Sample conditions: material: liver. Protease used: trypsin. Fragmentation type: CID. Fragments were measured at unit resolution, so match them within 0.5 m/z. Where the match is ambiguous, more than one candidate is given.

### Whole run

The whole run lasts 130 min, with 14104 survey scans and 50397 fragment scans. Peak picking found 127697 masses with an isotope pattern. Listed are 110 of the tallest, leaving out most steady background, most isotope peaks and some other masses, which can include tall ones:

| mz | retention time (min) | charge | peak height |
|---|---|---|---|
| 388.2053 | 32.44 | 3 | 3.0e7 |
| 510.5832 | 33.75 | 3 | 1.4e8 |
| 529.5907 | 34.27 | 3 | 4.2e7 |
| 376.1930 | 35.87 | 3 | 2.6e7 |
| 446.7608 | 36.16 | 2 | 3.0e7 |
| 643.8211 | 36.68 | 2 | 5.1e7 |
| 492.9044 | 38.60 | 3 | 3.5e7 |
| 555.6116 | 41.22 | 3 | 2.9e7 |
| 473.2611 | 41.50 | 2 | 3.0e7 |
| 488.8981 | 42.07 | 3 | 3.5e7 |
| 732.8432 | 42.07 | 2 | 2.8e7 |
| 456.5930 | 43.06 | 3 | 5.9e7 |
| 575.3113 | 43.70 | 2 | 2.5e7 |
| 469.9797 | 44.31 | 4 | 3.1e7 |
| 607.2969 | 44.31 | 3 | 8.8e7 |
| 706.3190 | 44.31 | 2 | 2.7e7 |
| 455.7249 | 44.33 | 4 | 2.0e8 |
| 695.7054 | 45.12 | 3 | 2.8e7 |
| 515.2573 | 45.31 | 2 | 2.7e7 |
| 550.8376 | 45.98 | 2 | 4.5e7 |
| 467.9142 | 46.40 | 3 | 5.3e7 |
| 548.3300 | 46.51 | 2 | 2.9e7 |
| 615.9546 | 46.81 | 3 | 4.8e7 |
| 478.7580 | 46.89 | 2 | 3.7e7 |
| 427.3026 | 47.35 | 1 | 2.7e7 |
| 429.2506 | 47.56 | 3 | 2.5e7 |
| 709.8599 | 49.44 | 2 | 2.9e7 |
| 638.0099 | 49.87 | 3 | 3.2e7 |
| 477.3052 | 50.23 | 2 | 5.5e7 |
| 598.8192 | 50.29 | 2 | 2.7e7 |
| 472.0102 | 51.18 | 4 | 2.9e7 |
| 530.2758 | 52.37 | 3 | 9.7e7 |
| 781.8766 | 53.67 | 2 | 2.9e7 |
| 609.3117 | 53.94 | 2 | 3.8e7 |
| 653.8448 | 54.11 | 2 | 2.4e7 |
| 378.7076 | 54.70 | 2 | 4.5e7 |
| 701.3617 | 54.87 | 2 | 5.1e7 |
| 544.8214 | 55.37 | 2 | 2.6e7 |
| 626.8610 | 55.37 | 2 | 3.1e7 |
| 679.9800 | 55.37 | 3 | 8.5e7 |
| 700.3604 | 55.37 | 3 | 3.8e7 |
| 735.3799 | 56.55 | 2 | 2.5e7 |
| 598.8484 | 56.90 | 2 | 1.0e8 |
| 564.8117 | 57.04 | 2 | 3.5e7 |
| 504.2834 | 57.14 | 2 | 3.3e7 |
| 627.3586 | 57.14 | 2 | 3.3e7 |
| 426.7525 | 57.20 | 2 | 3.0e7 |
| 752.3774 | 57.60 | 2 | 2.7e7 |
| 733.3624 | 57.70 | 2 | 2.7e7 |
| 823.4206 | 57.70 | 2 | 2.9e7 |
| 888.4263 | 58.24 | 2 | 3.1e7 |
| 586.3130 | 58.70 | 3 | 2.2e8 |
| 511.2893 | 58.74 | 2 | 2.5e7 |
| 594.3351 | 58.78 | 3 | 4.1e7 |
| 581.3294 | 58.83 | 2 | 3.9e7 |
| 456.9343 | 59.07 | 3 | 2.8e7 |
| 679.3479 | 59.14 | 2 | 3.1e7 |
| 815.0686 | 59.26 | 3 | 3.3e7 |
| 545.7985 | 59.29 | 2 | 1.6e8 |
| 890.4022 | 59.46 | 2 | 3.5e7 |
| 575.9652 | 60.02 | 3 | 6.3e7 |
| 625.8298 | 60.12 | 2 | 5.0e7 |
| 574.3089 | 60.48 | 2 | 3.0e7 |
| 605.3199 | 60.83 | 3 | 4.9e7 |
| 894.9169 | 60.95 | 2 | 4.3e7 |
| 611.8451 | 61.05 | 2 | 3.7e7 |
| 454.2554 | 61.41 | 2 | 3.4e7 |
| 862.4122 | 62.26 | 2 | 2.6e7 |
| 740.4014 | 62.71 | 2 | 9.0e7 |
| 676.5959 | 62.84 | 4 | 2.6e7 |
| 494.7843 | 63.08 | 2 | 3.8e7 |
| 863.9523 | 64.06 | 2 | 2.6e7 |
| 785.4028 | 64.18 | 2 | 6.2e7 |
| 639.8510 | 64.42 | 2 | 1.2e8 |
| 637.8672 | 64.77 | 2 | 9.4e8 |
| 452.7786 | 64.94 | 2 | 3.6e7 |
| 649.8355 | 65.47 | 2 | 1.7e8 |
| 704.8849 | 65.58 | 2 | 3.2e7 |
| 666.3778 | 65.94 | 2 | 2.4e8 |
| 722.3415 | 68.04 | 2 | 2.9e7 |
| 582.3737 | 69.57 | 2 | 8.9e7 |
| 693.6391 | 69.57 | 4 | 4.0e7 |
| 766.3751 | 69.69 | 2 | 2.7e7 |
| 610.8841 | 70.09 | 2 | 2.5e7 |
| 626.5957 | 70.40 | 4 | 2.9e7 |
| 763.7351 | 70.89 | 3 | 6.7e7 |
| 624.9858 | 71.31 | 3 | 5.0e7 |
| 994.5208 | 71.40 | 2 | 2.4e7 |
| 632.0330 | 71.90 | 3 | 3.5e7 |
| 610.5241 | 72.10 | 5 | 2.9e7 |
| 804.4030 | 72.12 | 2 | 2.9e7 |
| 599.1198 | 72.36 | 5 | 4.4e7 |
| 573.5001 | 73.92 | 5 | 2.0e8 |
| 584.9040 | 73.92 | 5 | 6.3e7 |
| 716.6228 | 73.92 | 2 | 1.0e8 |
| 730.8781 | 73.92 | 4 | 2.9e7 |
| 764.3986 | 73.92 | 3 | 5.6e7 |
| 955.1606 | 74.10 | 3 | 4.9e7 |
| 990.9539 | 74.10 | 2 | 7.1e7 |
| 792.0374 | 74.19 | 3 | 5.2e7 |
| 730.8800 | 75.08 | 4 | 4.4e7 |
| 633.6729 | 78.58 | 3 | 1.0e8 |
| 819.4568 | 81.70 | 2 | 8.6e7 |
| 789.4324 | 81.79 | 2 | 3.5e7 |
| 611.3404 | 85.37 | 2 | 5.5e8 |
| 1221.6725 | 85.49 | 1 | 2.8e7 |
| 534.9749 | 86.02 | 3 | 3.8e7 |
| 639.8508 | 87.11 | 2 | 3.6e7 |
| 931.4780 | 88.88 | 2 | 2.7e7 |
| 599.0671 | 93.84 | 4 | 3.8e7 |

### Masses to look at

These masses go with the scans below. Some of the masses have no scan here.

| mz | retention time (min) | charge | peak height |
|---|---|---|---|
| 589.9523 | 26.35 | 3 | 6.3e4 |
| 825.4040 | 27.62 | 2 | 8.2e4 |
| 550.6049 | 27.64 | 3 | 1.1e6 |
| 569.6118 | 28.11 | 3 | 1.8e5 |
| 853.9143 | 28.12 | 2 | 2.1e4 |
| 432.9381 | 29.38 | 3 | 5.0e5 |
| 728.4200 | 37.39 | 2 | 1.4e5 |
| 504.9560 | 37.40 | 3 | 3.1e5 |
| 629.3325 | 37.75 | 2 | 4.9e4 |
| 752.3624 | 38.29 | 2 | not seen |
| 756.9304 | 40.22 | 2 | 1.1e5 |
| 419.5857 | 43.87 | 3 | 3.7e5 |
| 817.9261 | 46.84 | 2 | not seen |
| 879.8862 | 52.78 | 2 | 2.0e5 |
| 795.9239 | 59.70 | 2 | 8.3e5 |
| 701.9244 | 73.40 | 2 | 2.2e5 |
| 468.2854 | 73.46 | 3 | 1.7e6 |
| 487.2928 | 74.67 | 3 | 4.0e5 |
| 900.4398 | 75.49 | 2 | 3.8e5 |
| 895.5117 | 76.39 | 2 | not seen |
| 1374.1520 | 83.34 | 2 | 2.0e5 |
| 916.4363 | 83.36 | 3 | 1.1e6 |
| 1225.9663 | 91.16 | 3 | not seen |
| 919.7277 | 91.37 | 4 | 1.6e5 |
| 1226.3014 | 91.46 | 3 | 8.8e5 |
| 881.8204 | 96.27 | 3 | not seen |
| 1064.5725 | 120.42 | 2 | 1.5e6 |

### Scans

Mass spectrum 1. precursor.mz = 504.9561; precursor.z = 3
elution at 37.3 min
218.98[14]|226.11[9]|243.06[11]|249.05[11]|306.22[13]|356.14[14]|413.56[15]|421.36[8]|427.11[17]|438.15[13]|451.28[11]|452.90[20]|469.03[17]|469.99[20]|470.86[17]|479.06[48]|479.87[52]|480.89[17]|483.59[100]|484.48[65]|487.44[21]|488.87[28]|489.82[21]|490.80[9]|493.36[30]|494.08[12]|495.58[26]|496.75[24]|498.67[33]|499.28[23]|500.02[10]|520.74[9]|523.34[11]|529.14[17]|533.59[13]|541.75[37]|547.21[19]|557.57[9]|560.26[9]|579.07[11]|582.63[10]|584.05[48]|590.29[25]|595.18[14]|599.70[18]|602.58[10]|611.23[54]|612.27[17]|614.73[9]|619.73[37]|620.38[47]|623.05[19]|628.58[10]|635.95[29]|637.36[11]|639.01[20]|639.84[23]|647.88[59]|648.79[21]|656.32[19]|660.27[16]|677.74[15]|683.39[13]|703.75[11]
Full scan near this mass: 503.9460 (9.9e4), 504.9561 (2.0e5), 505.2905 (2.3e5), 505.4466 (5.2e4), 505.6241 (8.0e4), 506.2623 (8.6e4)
Possible identities:
1. FAQTVIGK(cam)PIEPR (more likely than not, 70%)
2. another sequence or form (less likely, 30%)
Matched peaks: 611.23: y5 | 483.59: y8++ | 533.59: y9++ | 584.05: y10++ | 647.88: y11++ | 683.39: y12++ | 218.98: b2 | 547.21: b5 | 660.27: b6 | 612.27: y5 iso1

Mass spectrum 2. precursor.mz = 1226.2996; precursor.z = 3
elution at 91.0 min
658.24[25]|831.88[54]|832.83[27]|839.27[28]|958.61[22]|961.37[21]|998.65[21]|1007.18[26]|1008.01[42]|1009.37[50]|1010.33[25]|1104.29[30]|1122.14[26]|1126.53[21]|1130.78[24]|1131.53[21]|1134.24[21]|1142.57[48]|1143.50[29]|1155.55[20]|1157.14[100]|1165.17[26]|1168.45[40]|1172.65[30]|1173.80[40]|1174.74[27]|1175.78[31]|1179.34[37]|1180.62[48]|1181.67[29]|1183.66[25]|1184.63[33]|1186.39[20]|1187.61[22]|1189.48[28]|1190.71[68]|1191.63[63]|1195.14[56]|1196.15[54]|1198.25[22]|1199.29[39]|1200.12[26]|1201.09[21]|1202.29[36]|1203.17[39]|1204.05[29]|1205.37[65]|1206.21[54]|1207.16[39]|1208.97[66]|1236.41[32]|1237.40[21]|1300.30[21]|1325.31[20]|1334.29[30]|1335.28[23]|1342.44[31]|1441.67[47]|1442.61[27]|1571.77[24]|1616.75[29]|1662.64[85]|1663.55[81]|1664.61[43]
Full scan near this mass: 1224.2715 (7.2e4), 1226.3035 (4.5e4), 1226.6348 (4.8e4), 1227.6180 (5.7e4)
Possible identities:
1. VEDDTLQGLKELGAFGLQVPSELGGLGLSNTQYAR isolated at M+1 (more likely than not, 75%)
2. VEDDTLQGLKELGAFGLQ(deam)VPSELGGLGLSNTQYAR (less likely, 5%)
3. VEDDTLQ(deam)GLKELGAFGLQVPSELGGLGLSNTQYAR (less likely, 5%)
4. another sequence or form (less likely, 15%)
Matched peaks, taking the likeliest candidate: 839.27: y7 | 1009.37: y9 | 1179.34: y11 | 1236.41: y12 | 1662.64: y16 | 831.88: y16++ | 1168.45: y23++ | 1616.75: b15 | 1008.01: b19++ | 1334.29: b26++ | 998.65: b19-H2O++ | 1325.31: b26-H2O++ | 1104.29: y21++ or y10-H2O | 1010.33: y9 iso1 | 1237.40: y12 iso1 | 1663.55: y16 iso1

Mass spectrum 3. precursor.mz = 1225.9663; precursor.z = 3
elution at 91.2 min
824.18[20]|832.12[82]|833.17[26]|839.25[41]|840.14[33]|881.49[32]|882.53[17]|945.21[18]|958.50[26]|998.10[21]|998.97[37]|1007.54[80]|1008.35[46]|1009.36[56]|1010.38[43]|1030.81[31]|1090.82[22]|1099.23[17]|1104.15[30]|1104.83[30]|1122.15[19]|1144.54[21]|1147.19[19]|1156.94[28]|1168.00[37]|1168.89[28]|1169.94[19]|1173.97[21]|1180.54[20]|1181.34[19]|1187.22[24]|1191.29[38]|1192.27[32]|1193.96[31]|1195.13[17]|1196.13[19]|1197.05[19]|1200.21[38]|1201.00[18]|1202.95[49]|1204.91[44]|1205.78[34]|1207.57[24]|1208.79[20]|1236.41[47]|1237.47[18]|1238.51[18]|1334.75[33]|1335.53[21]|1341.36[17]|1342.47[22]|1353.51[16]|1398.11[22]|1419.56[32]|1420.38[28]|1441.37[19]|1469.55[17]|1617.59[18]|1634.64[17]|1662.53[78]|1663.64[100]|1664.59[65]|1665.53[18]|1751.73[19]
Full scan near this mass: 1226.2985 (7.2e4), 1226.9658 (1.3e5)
Possible identities:
1. VEDDTLQGLKELGAFGLQVPSELGGLGLSNTQYAR (highly likely, 90%)
Matched peaks: 839.25: y7 | 1009.36: y9 | 1236.41: y12 | 1662.53: y16 | 881.49: y17++ | 945.21: y18++ | 1030.81: y20++ | 1104.15: y21++ | 1168.00: y23++ | 1341.36: b12 | 1469.55: b14 | 1007.54: b19++ | 1419.56: b28++ | 1634.64: b32++ | 1751.73: b34++ | 1099.23: b10 or b21++ | 1353.51: y26++ or b27-H2O++ | 1010.38: y9 iso1 | 1237.47: y12 iso1 | 1663.64: y16 iso1

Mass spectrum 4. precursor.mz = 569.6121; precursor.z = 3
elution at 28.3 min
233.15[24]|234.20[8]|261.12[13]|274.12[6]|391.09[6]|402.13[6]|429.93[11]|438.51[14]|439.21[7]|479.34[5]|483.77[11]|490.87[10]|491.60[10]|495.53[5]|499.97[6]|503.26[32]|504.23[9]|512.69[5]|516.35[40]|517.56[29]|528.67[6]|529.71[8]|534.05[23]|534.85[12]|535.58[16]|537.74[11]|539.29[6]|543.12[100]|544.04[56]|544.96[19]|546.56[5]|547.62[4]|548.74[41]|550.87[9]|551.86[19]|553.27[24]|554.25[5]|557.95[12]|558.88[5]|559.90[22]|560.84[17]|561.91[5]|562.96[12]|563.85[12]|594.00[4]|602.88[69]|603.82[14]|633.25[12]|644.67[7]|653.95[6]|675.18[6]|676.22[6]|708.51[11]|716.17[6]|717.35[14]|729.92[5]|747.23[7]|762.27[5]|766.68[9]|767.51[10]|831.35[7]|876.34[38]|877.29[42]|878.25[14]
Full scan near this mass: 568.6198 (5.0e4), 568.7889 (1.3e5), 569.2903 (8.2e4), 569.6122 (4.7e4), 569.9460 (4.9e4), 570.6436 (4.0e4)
Possible identities:
1. (cam)-RFNSANEDNVTQVR (more likely than not, 70%)
2. another sequence or form (less likely, 30%)
Matched peaks: 274.12: y2 | 402.13: y3 | 503.26: y4 | 831.35: y7 | 537.74: y9++ | 633.25: b5 | 876.34: b7 | 553.27: b9++ | 602.88: b10++ | 717.35: b12++ | 429.93: b7-H2O++ | 708.51: b12-H2O++ | 563.85: prec-H2O+++ | 504.23: y4 iso1

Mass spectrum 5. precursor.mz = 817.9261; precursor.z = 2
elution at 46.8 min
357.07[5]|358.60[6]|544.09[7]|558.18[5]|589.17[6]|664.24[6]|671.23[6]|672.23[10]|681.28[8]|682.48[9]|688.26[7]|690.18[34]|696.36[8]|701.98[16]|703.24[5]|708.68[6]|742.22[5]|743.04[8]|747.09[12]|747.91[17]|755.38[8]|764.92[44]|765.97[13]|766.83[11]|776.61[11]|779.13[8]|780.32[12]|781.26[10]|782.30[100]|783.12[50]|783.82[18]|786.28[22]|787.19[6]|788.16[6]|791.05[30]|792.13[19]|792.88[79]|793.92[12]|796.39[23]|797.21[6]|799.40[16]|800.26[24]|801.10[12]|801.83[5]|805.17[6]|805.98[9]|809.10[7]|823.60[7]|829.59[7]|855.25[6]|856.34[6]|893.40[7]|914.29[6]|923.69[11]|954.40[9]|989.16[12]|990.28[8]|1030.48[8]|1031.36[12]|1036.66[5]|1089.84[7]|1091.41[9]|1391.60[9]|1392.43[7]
Possible identities:
1. (cam)-YAAELHLVHWNPK (less likely, 25%)
2. another sequence or form (more likely than not, 75%)
Matched peaks: 544.09: y4 | 681.28: y5 | 780.32: y6 | 893.40: y7 | 1030.48: y8 | 672.23: y11++ | 742.22: b6 | 855.25: b7 | 954.40: b8 | 1091.41: b9 | 1391.60: b11 | 664.24: y5-NH3 | 809.10: prec-H2O++ | 1392.43: b11 iso1

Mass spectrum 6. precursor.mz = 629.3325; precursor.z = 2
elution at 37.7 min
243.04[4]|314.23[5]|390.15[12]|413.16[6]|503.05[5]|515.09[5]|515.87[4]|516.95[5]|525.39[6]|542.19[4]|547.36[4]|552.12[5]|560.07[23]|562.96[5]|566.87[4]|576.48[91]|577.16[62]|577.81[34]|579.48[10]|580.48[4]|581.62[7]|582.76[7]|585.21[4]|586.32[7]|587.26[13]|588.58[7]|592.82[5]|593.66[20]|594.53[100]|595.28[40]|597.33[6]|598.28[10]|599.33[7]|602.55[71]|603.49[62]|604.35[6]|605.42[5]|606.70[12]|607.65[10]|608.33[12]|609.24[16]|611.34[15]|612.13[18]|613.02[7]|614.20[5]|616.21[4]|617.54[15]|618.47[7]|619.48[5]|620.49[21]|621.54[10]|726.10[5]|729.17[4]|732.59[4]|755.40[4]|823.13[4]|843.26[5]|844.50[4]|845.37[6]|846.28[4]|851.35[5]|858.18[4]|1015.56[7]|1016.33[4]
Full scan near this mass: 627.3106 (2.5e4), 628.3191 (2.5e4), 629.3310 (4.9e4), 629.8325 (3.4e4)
Possible identities:
1. (cam)-GQAVNDLITNR (less likely, 30%)
2. another sequence or form (more likely than not, 70%)
Matched peaks: 390.15: y3 | 845.37: y7 | 1015.56: y9 | 243.04: b2 | 314.23: b3 | 413.16: b4 | 755.40: b7 | 598.28: y5-H2O | 851.35: b8-NH3 | 620.49: prec-H2O++

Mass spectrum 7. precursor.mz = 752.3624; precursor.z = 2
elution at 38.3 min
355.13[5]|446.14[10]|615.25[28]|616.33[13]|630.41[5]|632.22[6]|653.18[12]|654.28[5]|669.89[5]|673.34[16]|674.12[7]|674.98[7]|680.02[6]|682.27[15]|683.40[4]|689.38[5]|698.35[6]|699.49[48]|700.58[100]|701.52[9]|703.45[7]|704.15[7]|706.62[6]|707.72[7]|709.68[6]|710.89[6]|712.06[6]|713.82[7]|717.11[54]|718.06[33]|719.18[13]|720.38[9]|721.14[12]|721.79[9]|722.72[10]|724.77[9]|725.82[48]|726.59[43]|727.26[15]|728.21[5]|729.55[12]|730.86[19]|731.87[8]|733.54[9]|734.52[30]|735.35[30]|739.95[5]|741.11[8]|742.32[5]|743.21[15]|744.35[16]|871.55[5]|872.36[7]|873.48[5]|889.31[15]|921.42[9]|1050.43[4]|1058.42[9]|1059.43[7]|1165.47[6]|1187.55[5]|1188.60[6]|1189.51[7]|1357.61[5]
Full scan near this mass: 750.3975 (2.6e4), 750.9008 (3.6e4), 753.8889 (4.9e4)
Possible identities:
1. (cam)-VC(cam)EWKEPEELK (highly likely, 90%)
Matched peaks: 615.25: y5 | 744.35: y6 | 1058.42: y8 | 1187.55: y9 | 446.14: b3 | 632.22: b4 | 889.31: b6 | 1357.61: b10 | 727.26: y6-NH3 | 616.33: y5 iso1 | 728.21: y6-NH3 iso1 | 1059.43: y8 iso1

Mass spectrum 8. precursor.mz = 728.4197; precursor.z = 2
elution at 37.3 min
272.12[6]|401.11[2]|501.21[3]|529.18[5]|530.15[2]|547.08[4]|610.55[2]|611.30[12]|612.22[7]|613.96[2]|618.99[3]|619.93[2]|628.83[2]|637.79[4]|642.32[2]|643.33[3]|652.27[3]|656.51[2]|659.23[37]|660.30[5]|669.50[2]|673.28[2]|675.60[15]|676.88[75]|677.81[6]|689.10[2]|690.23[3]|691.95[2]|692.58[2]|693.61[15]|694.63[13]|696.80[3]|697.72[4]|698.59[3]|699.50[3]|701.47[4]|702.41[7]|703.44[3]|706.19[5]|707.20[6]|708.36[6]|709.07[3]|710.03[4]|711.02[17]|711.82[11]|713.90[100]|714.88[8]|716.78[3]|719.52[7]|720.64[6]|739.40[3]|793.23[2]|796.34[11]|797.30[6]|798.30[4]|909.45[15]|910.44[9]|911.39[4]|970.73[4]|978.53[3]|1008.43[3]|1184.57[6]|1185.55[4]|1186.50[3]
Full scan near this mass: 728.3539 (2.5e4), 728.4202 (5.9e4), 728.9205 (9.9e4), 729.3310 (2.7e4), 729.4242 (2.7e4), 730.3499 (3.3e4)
Possible identities:
1. FAQTVIGKPIEPR (highly likely, 90%)
Matched peaks: 272.12: y2 | 401.11: y3 | 611.30: y5 | 739.40: y6 | 796.34: y7 | 909.45: y8 | 660.30: b6 | 1184.57: b11 | 529.18: b5-H2O | 642.32: b6-H2O | 643.33: b6-NH3 | 797.30: y7 iso1 | 910.44: y8 iso1 | 1185.55: b11 iso1

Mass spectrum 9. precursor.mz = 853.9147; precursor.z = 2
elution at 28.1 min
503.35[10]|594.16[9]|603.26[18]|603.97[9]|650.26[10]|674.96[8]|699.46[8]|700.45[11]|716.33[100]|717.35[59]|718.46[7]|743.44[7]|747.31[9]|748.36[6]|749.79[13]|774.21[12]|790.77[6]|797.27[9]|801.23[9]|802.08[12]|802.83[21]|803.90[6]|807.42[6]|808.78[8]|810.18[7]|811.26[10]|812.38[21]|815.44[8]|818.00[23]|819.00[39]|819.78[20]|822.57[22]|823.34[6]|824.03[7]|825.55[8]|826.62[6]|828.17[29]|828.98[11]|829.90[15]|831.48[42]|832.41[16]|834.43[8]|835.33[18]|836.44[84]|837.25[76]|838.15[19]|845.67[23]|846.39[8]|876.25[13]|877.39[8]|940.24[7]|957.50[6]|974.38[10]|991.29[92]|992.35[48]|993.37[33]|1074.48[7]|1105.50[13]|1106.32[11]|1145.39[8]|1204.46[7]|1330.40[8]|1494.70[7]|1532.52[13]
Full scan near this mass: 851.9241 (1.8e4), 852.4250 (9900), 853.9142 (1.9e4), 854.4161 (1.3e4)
Possible identities:
1. (cam)-RFNSANEDNVTQVR (less likely, 30%)
2. another sequence or form (more likely than not, 70%)
Matched peaks: 503.35: y4 | 716.33: y6 | 831.48: y7 | 1074.48: y9 | 1145.39: y10 | 747.31: b6 | 876.25: b7 | 991.29: b8 | 1105.50: b9 | 1204.46: b10 | 1532.52: b13 | 699.46: y6-NH3 | 974.38: b8-NH3 | 717.35: y6 iso1 | 832.41: y7 iso1 | 877.39: b7 iso1 | 992.35: b8 iso1 | 1106.32: b9 iso1

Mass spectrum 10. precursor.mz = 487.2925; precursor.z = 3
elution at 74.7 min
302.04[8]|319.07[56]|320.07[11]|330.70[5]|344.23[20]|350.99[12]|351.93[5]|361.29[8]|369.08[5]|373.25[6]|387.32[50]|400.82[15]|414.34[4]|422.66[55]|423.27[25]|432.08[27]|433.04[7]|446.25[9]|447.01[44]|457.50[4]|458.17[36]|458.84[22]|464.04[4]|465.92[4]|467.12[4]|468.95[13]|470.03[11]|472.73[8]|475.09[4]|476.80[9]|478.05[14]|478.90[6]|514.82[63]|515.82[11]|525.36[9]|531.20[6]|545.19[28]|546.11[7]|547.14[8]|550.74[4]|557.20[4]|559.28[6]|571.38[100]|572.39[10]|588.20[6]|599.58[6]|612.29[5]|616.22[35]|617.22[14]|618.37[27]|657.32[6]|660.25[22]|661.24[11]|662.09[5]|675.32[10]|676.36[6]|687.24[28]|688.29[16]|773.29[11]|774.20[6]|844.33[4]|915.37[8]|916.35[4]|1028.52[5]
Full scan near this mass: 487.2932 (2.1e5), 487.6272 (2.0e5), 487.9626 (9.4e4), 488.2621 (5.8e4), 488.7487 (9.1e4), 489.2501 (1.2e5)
Possible identities:
1. (cam)-LRYGLLAAILGDK (less likely, 35%)
2. another sequence or form (more likely than not, 65%)
Matched peaks: 319.07: y3 | 432.08: y4 | 545.19: y5 | 616.22: y6 | 687.24: y7 | 344.23: y7++ | 400.82: y8++ | 547.14: b4 | 660.25: b5 | 330.70: b5++ | 773.29: b6 | 387.32: b6++ | 844.33: b7 | 422.66: b7++ | 915.37: b8 | 458.17: b8++ | 1028.52: b9 | 514.82: b9++ | 571.38: b10++ | 657.32: b12++ | 302.04: y3-NH3 | 476.80: y10-H2O++ | 433.04: y4 iso1 | 546.11: y5 iso1 | 617.22: y6 iso1 | 661.24: b5 iso1 | 688.29: y7 iso1 | 774.20: b6 iso1 | 916.35: b8 iso1

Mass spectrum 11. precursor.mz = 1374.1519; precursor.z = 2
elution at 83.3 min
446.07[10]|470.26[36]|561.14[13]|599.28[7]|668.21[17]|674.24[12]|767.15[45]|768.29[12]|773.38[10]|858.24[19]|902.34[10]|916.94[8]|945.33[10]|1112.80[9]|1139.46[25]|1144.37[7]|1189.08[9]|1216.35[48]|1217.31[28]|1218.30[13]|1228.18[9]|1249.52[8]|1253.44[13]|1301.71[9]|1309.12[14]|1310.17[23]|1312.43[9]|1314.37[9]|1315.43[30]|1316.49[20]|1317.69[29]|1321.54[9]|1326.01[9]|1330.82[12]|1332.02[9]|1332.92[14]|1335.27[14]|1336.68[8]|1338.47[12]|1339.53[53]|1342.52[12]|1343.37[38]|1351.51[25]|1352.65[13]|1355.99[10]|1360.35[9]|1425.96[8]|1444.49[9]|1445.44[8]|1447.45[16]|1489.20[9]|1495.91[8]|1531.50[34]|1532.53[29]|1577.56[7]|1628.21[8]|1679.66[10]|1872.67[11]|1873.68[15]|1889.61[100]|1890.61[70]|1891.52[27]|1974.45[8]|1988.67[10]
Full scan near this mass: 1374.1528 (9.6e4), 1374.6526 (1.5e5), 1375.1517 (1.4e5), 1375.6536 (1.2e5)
Possible identities:
1. (ac)-SQLVEC(cam)VPNFSEGNNQEVIDAISR (almost certain, 99%)
Matched peaks: 446.07: y4 | 561.14: y5 | 674.24: y6 | 773.38: y7 | 902.34: y8 | 1144.37: y10 | 1315.43: y12 | 1444.49: y13 | 1531.50: y14 | 1889.61: y17 | 945.33: y17++ | 1988.67: y18 | 1139.46: y20++ | 1189.08: y21++ | 470.26: b4 | 599.28: b5 | 858.24: b7 | 1216.35: b10 | 1872.67: y17-NH3 | 1217.31: b10 iso1 | 1316.49: y12 iso1 | 1445.44: y13 iso1 | 1532.53: y14 iso1 | 1873.68: y17-NH3 iso1 | 1890.61: y17 iso1

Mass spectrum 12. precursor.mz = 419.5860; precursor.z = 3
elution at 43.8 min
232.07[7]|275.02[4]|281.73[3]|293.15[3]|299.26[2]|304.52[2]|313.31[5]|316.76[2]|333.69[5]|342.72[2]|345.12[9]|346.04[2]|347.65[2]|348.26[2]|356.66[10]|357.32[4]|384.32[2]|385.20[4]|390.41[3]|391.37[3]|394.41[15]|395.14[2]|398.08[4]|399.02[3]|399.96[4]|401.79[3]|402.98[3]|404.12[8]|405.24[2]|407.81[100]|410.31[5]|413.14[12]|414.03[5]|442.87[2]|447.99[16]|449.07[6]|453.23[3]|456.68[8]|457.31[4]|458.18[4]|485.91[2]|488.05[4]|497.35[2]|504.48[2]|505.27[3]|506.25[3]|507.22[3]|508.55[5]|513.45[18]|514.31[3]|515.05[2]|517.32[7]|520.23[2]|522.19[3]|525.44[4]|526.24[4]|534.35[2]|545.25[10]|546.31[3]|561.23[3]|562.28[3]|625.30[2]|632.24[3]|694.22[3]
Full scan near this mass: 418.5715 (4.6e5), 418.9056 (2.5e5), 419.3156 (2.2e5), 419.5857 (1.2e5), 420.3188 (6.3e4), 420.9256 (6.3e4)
Possible identities:
1. GRVVNVSSILGR (almost certain, 99%)
Matched peaks: 232.07: y2 | 345.12: y3 | 458.18: y4 | 545.25: y5 | 632.24: y6 | 625.30: b6 | 356.66: b7++ | 447.99: b9-H2O++ | 513.45: b10++ or y10-H2O++ | 546.31: y5 iso1

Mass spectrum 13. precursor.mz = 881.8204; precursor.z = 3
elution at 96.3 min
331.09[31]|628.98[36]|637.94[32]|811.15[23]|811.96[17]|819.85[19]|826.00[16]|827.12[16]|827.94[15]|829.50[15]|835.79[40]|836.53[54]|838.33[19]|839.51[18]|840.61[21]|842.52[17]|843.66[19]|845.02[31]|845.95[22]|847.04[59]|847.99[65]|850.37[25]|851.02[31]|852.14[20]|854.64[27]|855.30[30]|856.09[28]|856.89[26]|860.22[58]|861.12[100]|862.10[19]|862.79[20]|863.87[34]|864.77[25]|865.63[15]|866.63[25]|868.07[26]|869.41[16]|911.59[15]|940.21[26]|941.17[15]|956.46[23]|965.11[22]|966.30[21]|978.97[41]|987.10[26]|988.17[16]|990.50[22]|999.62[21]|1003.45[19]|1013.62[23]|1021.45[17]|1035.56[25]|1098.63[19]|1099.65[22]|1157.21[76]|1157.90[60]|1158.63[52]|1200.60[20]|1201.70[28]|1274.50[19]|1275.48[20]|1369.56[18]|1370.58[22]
Possible identities:
1. (cam)-IRLIDMLSEAGLPVIEATSFVSPK (about even, 50%)
2. IRLID(cam)MLSEAGLPVIEATSFVSPK (less likely, 5%)
3. another sequence or form (about even, 45%)
Positional isomers that this scan does not fully resolve.
Matched peaks, taking the likeliest candidate: 331.09: y3 | 836.53: y8 | 637.94: y12++ | 866.63: y17++ | 999.62: b8 | 628.98: b11++ | 1369.56: b12 | 940.21: b17++ | 990.50: b18++ | 1157.21: b21++ | 1200.60: b22++ | 1098.63: b20-H2O++

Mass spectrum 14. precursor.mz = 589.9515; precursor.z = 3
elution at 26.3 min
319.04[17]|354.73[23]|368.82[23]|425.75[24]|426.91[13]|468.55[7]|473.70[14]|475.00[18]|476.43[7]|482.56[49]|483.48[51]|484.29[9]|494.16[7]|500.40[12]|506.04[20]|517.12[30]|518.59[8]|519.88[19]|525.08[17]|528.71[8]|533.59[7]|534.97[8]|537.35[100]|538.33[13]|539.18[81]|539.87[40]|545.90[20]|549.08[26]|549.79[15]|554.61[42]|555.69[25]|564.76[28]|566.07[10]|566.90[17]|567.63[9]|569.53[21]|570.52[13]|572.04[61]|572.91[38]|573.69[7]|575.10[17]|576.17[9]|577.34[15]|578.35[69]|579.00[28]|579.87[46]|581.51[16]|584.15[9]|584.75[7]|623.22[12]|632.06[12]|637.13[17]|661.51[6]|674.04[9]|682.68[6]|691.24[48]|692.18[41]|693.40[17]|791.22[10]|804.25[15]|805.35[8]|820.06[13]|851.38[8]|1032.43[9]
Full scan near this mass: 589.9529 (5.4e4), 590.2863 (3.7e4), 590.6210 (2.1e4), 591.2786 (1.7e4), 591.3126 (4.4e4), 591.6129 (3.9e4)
Possible identities:
1. (cam)-HHAAYVNNLNATEEK (less likely, 25%)
2. HH(cam)AAYVNNLNATEEK (less likely, 20%)
3. H(cam)HAAYVNNLNATEEK (less likely, 20%)
4. another sequence or form (less likely, 35%)
Positional isomers that this scan does not fully resolve.
Matched peaks, taking the likeliest candidate: 577.34: y5 | 691.24: y6 | 804.25: y7 | 1032.43: y9 | 517.12: y9++ | 637.13: b5 | 368.82: b6++ | 425.75: b7++ | 482.56: b8++ | 539.18: b9++ | 632.06: b11++ | 682.68: b12++ | 584.15: prec-H2O+++ | 805.35: y7 iso1

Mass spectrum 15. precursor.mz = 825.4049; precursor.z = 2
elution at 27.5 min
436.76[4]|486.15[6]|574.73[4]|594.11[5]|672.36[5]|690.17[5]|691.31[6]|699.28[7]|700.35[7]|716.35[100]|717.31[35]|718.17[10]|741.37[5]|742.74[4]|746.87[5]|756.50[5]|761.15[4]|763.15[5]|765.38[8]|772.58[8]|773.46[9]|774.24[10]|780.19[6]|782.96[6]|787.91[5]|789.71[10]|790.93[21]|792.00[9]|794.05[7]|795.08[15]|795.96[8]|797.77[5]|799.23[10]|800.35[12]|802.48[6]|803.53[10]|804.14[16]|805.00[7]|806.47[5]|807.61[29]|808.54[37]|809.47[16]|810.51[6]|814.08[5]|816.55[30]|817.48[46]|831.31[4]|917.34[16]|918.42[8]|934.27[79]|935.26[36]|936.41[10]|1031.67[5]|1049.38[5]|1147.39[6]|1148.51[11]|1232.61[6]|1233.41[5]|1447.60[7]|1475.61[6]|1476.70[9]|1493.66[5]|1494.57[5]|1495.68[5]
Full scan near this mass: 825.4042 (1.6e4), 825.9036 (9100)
Possible identities:
1. RFNSANEDNVTQVR (highly likely, 95%)
Matched peaks: 716.35: y6 | 831.31: y7 | 1232.61: y11 | 1493.66: y13 | 690.17: b6 | 934.27: b8 | 1147.39: b10 | 699.28: y6-NH3 | 1476.70: y13-NH3 | 672.36: b6-H2O | 802.48: b7-NH3 | 917.34: b8-NH3 | 816.55: prec-H2O++ | 717.31: y6 iso1 | 918.42: b8-NH3 iso1 | 935.26: b8 iso1 | 1233.41: y11 iso1 | 1494.57: y13 iso1

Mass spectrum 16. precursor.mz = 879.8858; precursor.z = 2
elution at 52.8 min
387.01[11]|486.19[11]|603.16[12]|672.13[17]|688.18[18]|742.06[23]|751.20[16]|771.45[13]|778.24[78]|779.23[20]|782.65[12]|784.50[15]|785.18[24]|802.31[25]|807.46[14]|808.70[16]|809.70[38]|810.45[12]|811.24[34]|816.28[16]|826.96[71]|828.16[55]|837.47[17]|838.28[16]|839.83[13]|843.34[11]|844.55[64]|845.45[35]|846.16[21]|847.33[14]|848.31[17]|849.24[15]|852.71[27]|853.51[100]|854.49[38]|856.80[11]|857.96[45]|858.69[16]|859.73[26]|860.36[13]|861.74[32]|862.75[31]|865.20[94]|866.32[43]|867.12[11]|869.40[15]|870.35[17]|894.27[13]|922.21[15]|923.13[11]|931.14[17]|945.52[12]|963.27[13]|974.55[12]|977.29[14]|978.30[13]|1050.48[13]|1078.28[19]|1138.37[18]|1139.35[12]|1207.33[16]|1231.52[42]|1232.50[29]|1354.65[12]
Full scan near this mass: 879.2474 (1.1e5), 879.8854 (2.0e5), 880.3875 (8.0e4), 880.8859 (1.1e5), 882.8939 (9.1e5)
Possible identities:
1. EFGASEC(cam)ISPQD(cam)FSK (more likely than not, 65%)
2. another sequence or form (less likely, 35%)
Matched peaks: 778.24: y6 | 865.20: y7 | 1138.37: y9 | 1354.65: y11 | 894.27: b8 | 1078.28: b10 | 848.31: y7-NH3 | 387.01: b4-H2O | 603.16: b6-H2O | 963.27: b9-H2O | 779.23: y6 iso1 | 866.32: y7 iso1 | 1139.35: y9 iso1

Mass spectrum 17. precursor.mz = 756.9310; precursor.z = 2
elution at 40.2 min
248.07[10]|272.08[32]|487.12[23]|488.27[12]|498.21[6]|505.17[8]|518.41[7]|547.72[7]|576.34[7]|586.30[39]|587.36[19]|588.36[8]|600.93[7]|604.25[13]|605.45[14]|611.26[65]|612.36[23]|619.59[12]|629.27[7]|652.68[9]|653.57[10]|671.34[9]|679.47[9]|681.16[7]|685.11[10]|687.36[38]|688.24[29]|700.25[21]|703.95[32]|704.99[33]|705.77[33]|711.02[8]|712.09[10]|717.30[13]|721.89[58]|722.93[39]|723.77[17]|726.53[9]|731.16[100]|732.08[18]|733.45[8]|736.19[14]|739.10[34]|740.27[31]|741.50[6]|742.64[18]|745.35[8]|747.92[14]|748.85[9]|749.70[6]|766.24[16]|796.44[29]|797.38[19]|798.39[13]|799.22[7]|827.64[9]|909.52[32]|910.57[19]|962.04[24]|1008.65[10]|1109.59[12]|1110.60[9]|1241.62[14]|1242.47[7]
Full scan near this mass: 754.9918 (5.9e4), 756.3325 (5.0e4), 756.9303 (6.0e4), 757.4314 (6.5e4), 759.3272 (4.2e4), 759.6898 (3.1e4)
Relative to scan 8, this peptide measures about 57.02 Da heavier. Shared peaks include that scan's y2, y5, y7 and y8. Moved by the same mass: scan 8's b6 to 717.30, b11 to 1241.62.
Possible identities:
1. (cam)-FAQTVIGKPIEPR (more likely than not, 65%)
2. another sequence or form (less likely, 35%)
Matched peaks: 272.08: y2 | 611.26: y5 | 796.44: y7 | 909.52: y8 | 1008.65: y9 | 1109.59: y10 | 619.59: y11++ | 505.17: b4 | 604.25: b5 | 717.30: b6 | 1241.62: b11 | 487.12: b4-H2O | 586.30: b5-H2O | 700.25: b6-NH3 | 248.07: a2 | 576.34: a5 | 747.92: prec-H2O++ | 587.36: b5-H2O iso1 | 612.36: y5 iso1 | 797.38: y7 iso1 | 910.57: y8 iso1 | 1110.60: y10 iso1 | 1242.47: b11 iso1

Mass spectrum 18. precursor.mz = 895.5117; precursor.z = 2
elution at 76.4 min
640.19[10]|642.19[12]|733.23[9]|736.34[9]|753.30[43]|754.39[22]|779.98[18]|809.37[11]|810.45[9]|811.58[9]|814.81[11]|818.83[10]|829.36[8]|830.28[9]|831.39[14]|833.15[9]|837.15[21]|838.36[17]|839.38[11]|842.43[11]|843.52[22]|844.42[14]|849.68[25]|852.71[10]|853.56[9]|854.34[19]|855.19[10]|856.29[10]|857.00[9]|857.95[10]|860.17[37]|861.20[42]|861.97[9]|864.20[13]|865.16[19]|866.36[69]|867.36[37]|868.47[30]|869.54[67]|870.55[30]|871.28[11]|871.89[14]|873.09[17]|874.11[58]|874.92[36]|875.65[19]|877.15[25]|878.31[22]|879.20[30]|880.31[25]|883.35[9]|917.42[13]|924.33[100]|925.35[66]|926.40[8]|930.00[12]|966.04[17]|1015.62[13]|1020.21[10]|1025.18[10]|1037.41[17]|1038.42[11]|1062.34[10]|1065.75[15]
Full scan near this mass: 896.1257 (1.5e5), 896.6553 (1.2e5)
Possible identities: not identified

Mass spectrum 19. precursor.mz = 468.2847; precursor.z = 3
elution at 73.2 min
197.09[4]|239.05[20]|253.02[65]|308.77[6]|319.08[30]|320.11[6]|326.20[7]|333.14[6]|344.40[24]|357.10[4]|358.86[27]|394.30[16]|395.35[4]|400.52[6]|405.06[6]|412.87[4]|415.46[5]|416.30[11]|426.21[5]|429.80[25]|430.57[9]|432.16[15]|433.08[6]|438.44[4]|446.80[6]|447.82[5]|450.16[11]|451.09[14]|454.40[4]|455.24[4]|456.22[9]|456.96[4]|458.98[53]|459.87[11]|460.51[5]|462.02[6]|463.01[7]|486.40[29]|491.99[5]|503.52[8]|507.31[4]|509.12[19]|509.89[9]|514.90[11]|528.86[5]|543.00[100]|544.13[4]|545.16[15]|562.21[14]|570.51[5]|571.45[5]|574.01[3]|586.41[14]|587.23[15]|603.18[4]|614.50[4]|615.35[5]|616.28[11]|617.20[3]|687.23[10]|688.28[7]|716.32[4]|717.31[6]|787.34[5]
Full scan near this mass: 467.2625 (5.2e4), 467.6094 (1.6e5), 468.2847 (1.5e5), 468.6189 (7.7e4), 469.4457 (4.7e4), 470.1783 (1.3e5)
Possible identities:
1. LRYGLLAAILGDK (almost certain, 99%)
Matched peaks: 319.08: y3 | 432.16: y4 | 545.16: y5 | 616.28: y6 | 308.77: y6++ | 687.23: y7 | 344.40: y7++ | 716.32: b6 | 358.86: b6++ | 787.34: b7 | 394.30: b7++ | 429.80: b8++ | 486.40: b9++ | 543.00: b10++ | 253.02: b2-NH3 | 617.20: y6 iso1

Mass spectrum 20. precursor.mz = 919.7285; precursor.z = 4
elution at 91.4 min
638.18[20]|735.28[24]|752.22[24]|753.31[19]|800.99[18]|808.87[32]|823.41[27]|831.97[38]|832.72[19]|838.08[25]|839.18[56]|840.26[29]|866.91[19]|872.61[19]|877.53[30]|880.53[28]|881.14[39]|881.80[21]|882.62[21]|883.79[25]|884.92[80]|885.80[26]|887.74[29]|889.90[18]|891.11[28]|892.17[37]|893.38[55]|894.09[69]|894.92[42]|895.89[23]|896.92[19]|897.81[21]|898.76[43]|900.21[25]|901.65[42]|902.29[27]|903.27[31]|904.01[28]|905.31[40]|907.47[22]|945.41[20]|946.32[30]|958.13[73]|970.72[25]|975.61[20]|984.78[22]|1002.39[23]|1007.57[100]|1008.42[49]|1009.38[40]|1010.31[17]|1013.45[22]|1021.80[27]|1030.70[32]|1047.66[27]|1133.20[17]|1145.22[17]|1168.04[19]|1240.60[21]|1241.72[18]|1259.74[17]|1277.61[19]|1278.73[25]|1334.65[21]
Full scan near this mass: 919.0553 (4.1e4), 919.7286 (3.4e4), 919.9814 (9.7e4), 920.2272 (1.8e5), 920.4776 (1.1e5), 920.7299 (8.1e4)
Same neutral mass as scan 3, in a different charge state and at about the same time. The peaks in common include that scan's b19++, y7, y17++, y18++, y20++ and y23++.
Possible identities:
1. VEDDTLQGLKELGAFGLQVPSELGGLGLSNTQYAR (highly likely, 90%)
Matched peaks: 638.18: y5 | 752.22: y6 | 839.18: y7 | 831.97: y16++ | 881.80: y17++ | 945.41: y18++ | 1030.70: y20++ | 1168.04: y23++ | 808.87: b15++ | 894.09: b17++ | 958.13: b18++ | 1007.57: b19++ | 1277.61: b25++ | 735.28: b14++ or y6-NH3 | 840.26: y7 iso1

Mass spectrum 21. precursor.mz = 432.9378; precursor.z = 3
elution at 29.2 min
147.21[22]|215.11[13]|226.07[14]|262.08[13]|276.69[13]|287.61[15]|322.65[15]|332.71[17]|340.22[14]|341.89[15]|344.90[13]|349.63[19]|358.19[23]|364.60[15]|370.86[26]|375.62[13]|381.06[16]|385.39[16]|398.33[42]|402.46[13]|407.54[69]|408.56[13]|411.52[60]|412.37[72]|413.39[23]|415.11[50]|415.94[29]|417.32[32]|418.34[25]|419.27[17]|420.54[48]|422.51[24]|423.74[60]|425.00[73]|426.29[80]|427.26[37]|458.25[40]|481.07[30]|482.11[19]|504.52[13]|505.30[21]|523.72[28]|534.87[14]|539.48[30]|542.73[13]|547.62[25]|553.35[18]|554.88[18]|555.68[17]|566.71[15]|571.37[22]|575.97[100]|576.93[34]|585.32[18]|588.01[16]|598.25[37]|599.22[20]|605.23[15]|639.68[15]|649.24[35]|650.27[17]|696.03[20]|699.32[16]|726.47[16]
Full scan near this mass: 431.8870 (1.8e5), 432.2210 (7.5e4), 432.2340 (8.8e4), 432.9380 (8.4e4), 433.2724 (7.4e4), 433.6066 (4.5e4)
Possible identities:
1. RLQTVKLPVDK (more likely than not, 75%)
2. another sequence or form (less likely, 25%)
Matched peaks: 147.21: y1 | 262.08: y2 | 458.25: y4 | 571.37: y5 | 699.32: y6 | 398.33: b3 | 598.25: b5 | 726.47: b6 | 420.54: b7++ | 575.97: b10++

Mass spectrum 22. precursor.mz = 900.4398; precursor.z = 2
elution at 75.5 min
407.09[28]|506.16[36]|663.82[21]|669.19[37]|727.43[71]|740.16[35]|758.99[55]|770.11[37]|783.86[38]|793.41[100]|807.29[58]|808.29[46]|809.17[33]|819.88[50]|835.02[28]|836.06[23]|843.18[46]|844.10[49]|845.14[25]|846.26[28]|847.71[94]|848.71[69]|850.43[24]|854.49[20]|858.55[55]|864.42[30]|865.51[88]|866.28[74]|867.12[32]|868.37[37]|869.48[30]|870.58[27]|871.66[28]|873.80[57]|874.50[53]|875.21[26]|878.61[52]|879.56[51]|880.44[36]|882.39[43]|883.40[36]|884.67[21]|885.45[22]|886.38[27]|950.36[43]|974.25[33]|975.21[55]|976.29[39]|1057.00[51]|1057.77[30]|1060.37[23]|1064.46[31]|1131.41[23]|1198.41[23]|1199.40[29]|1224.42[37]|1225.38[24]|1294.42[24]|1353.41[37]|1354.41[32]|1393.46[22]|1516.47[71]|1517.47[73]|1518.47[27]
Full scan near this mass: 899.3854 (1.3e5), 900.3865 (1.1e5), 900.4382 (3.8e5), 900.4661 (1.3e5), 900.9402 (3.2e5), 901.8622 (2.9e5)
Possible identities:
1. (cam)-LLYEC(cam)NPIAYVMEK (about even, 50%)
2. another sequence or form (about even, 50%)
Matched peaks: 407.09: y3 | 506.16: y4 | 669.19: y5 | 740.16: y6 | 950.36: y8 | 1064.46: y9 | 1224.42: y10 | 1353.41: y11 | 1516.47: y12 | 758.99: y12++ | 850.43: b6 | 1060.37: b8 | 1131.41: b9 | 1294.42: b10 | 1393.46: b11 | 1225.38: y10 iso1 | 1354.41: y11 iso1 | 1517.47: y12 iso1

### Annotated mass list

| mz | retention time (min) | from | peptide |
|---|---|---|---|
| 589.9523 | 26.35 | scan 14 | (cam)-HHAAYVNNLNATEEK (only a guess) |
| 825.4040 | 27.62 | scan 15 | RFNSANEDNVTQVR |
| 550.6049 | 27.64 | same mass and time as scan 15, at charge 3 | RFNSANEDNVTQVR |
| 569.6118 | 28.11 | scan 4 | (cam)-RFNSANEDNVTQVR (uncertain) |
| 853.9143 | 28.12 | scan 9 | (cam)-RFNSANEDNVTQVR (only a guess) |
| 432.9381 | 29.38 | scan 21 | RLQTVKLPVDK (uncertain) |
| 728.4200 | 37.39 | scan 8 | FAQTVIGKPIEPR |
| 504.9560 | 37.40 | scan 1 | FAQTVIGK(cam)PIEPR (uncertain) |
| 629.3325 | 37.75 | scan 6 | (cam)-GQAVNDLITNR (only a guess) |
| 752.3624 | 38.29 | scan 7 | (cam)-VC(cam)EWKEPEELK |
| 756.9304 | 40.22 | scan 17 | (cam)-FAQTVIGKPIEPR (uncertain) |
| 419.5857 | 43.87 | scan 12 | GRVVNVSSILGR |
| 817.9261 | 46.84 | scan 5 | (cam)-YAAELHLVHWNPK (only a guess) |
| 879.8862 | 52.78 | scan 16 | EFGASEC(cam)ISPQD(cam)FSK (uncertain) |
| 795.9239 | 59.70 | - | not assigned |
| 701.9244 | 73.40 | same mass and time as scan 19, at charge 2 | LRYGLLAAILGDK |
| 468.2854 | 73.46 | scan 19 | LRYGLLAAILGDK |
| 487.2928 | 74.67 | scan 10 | (cam)-LRYGLLAAILGDK (only a guess) |
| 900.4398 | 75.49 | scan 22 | (cam)-LLYEC(cam)NPIAYVMEK (only a guess) |
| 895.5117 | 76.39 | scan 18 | not assigned |
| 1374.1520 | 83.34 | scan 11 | (ac)-SQLVEC(cam)VPNFSEGNNQEVIDAISR |
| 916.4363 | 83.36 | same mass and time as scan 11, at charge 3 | (ac)-SQLVEC(cam)VPNFSEGNNQEVIDAISR |
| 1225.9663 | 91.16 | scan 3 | VEDDTLQGLKELGAFGLQVPSELGGLGLSNTQYAR |
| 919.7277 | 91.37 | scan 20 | VEDDTLQGLKELGAFGLQVPSELGGLGLSNTQYAR |
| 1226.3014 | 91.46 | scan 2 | VEDDTLQGLKELGAFGLQVPSELGGLGLSNTQYAR isolated at M+1 (modification uncertain) |
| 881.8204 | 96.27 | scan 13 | (cam)-IRLIDMLSEAGLPVIEATSFVSPK (uncertain) |
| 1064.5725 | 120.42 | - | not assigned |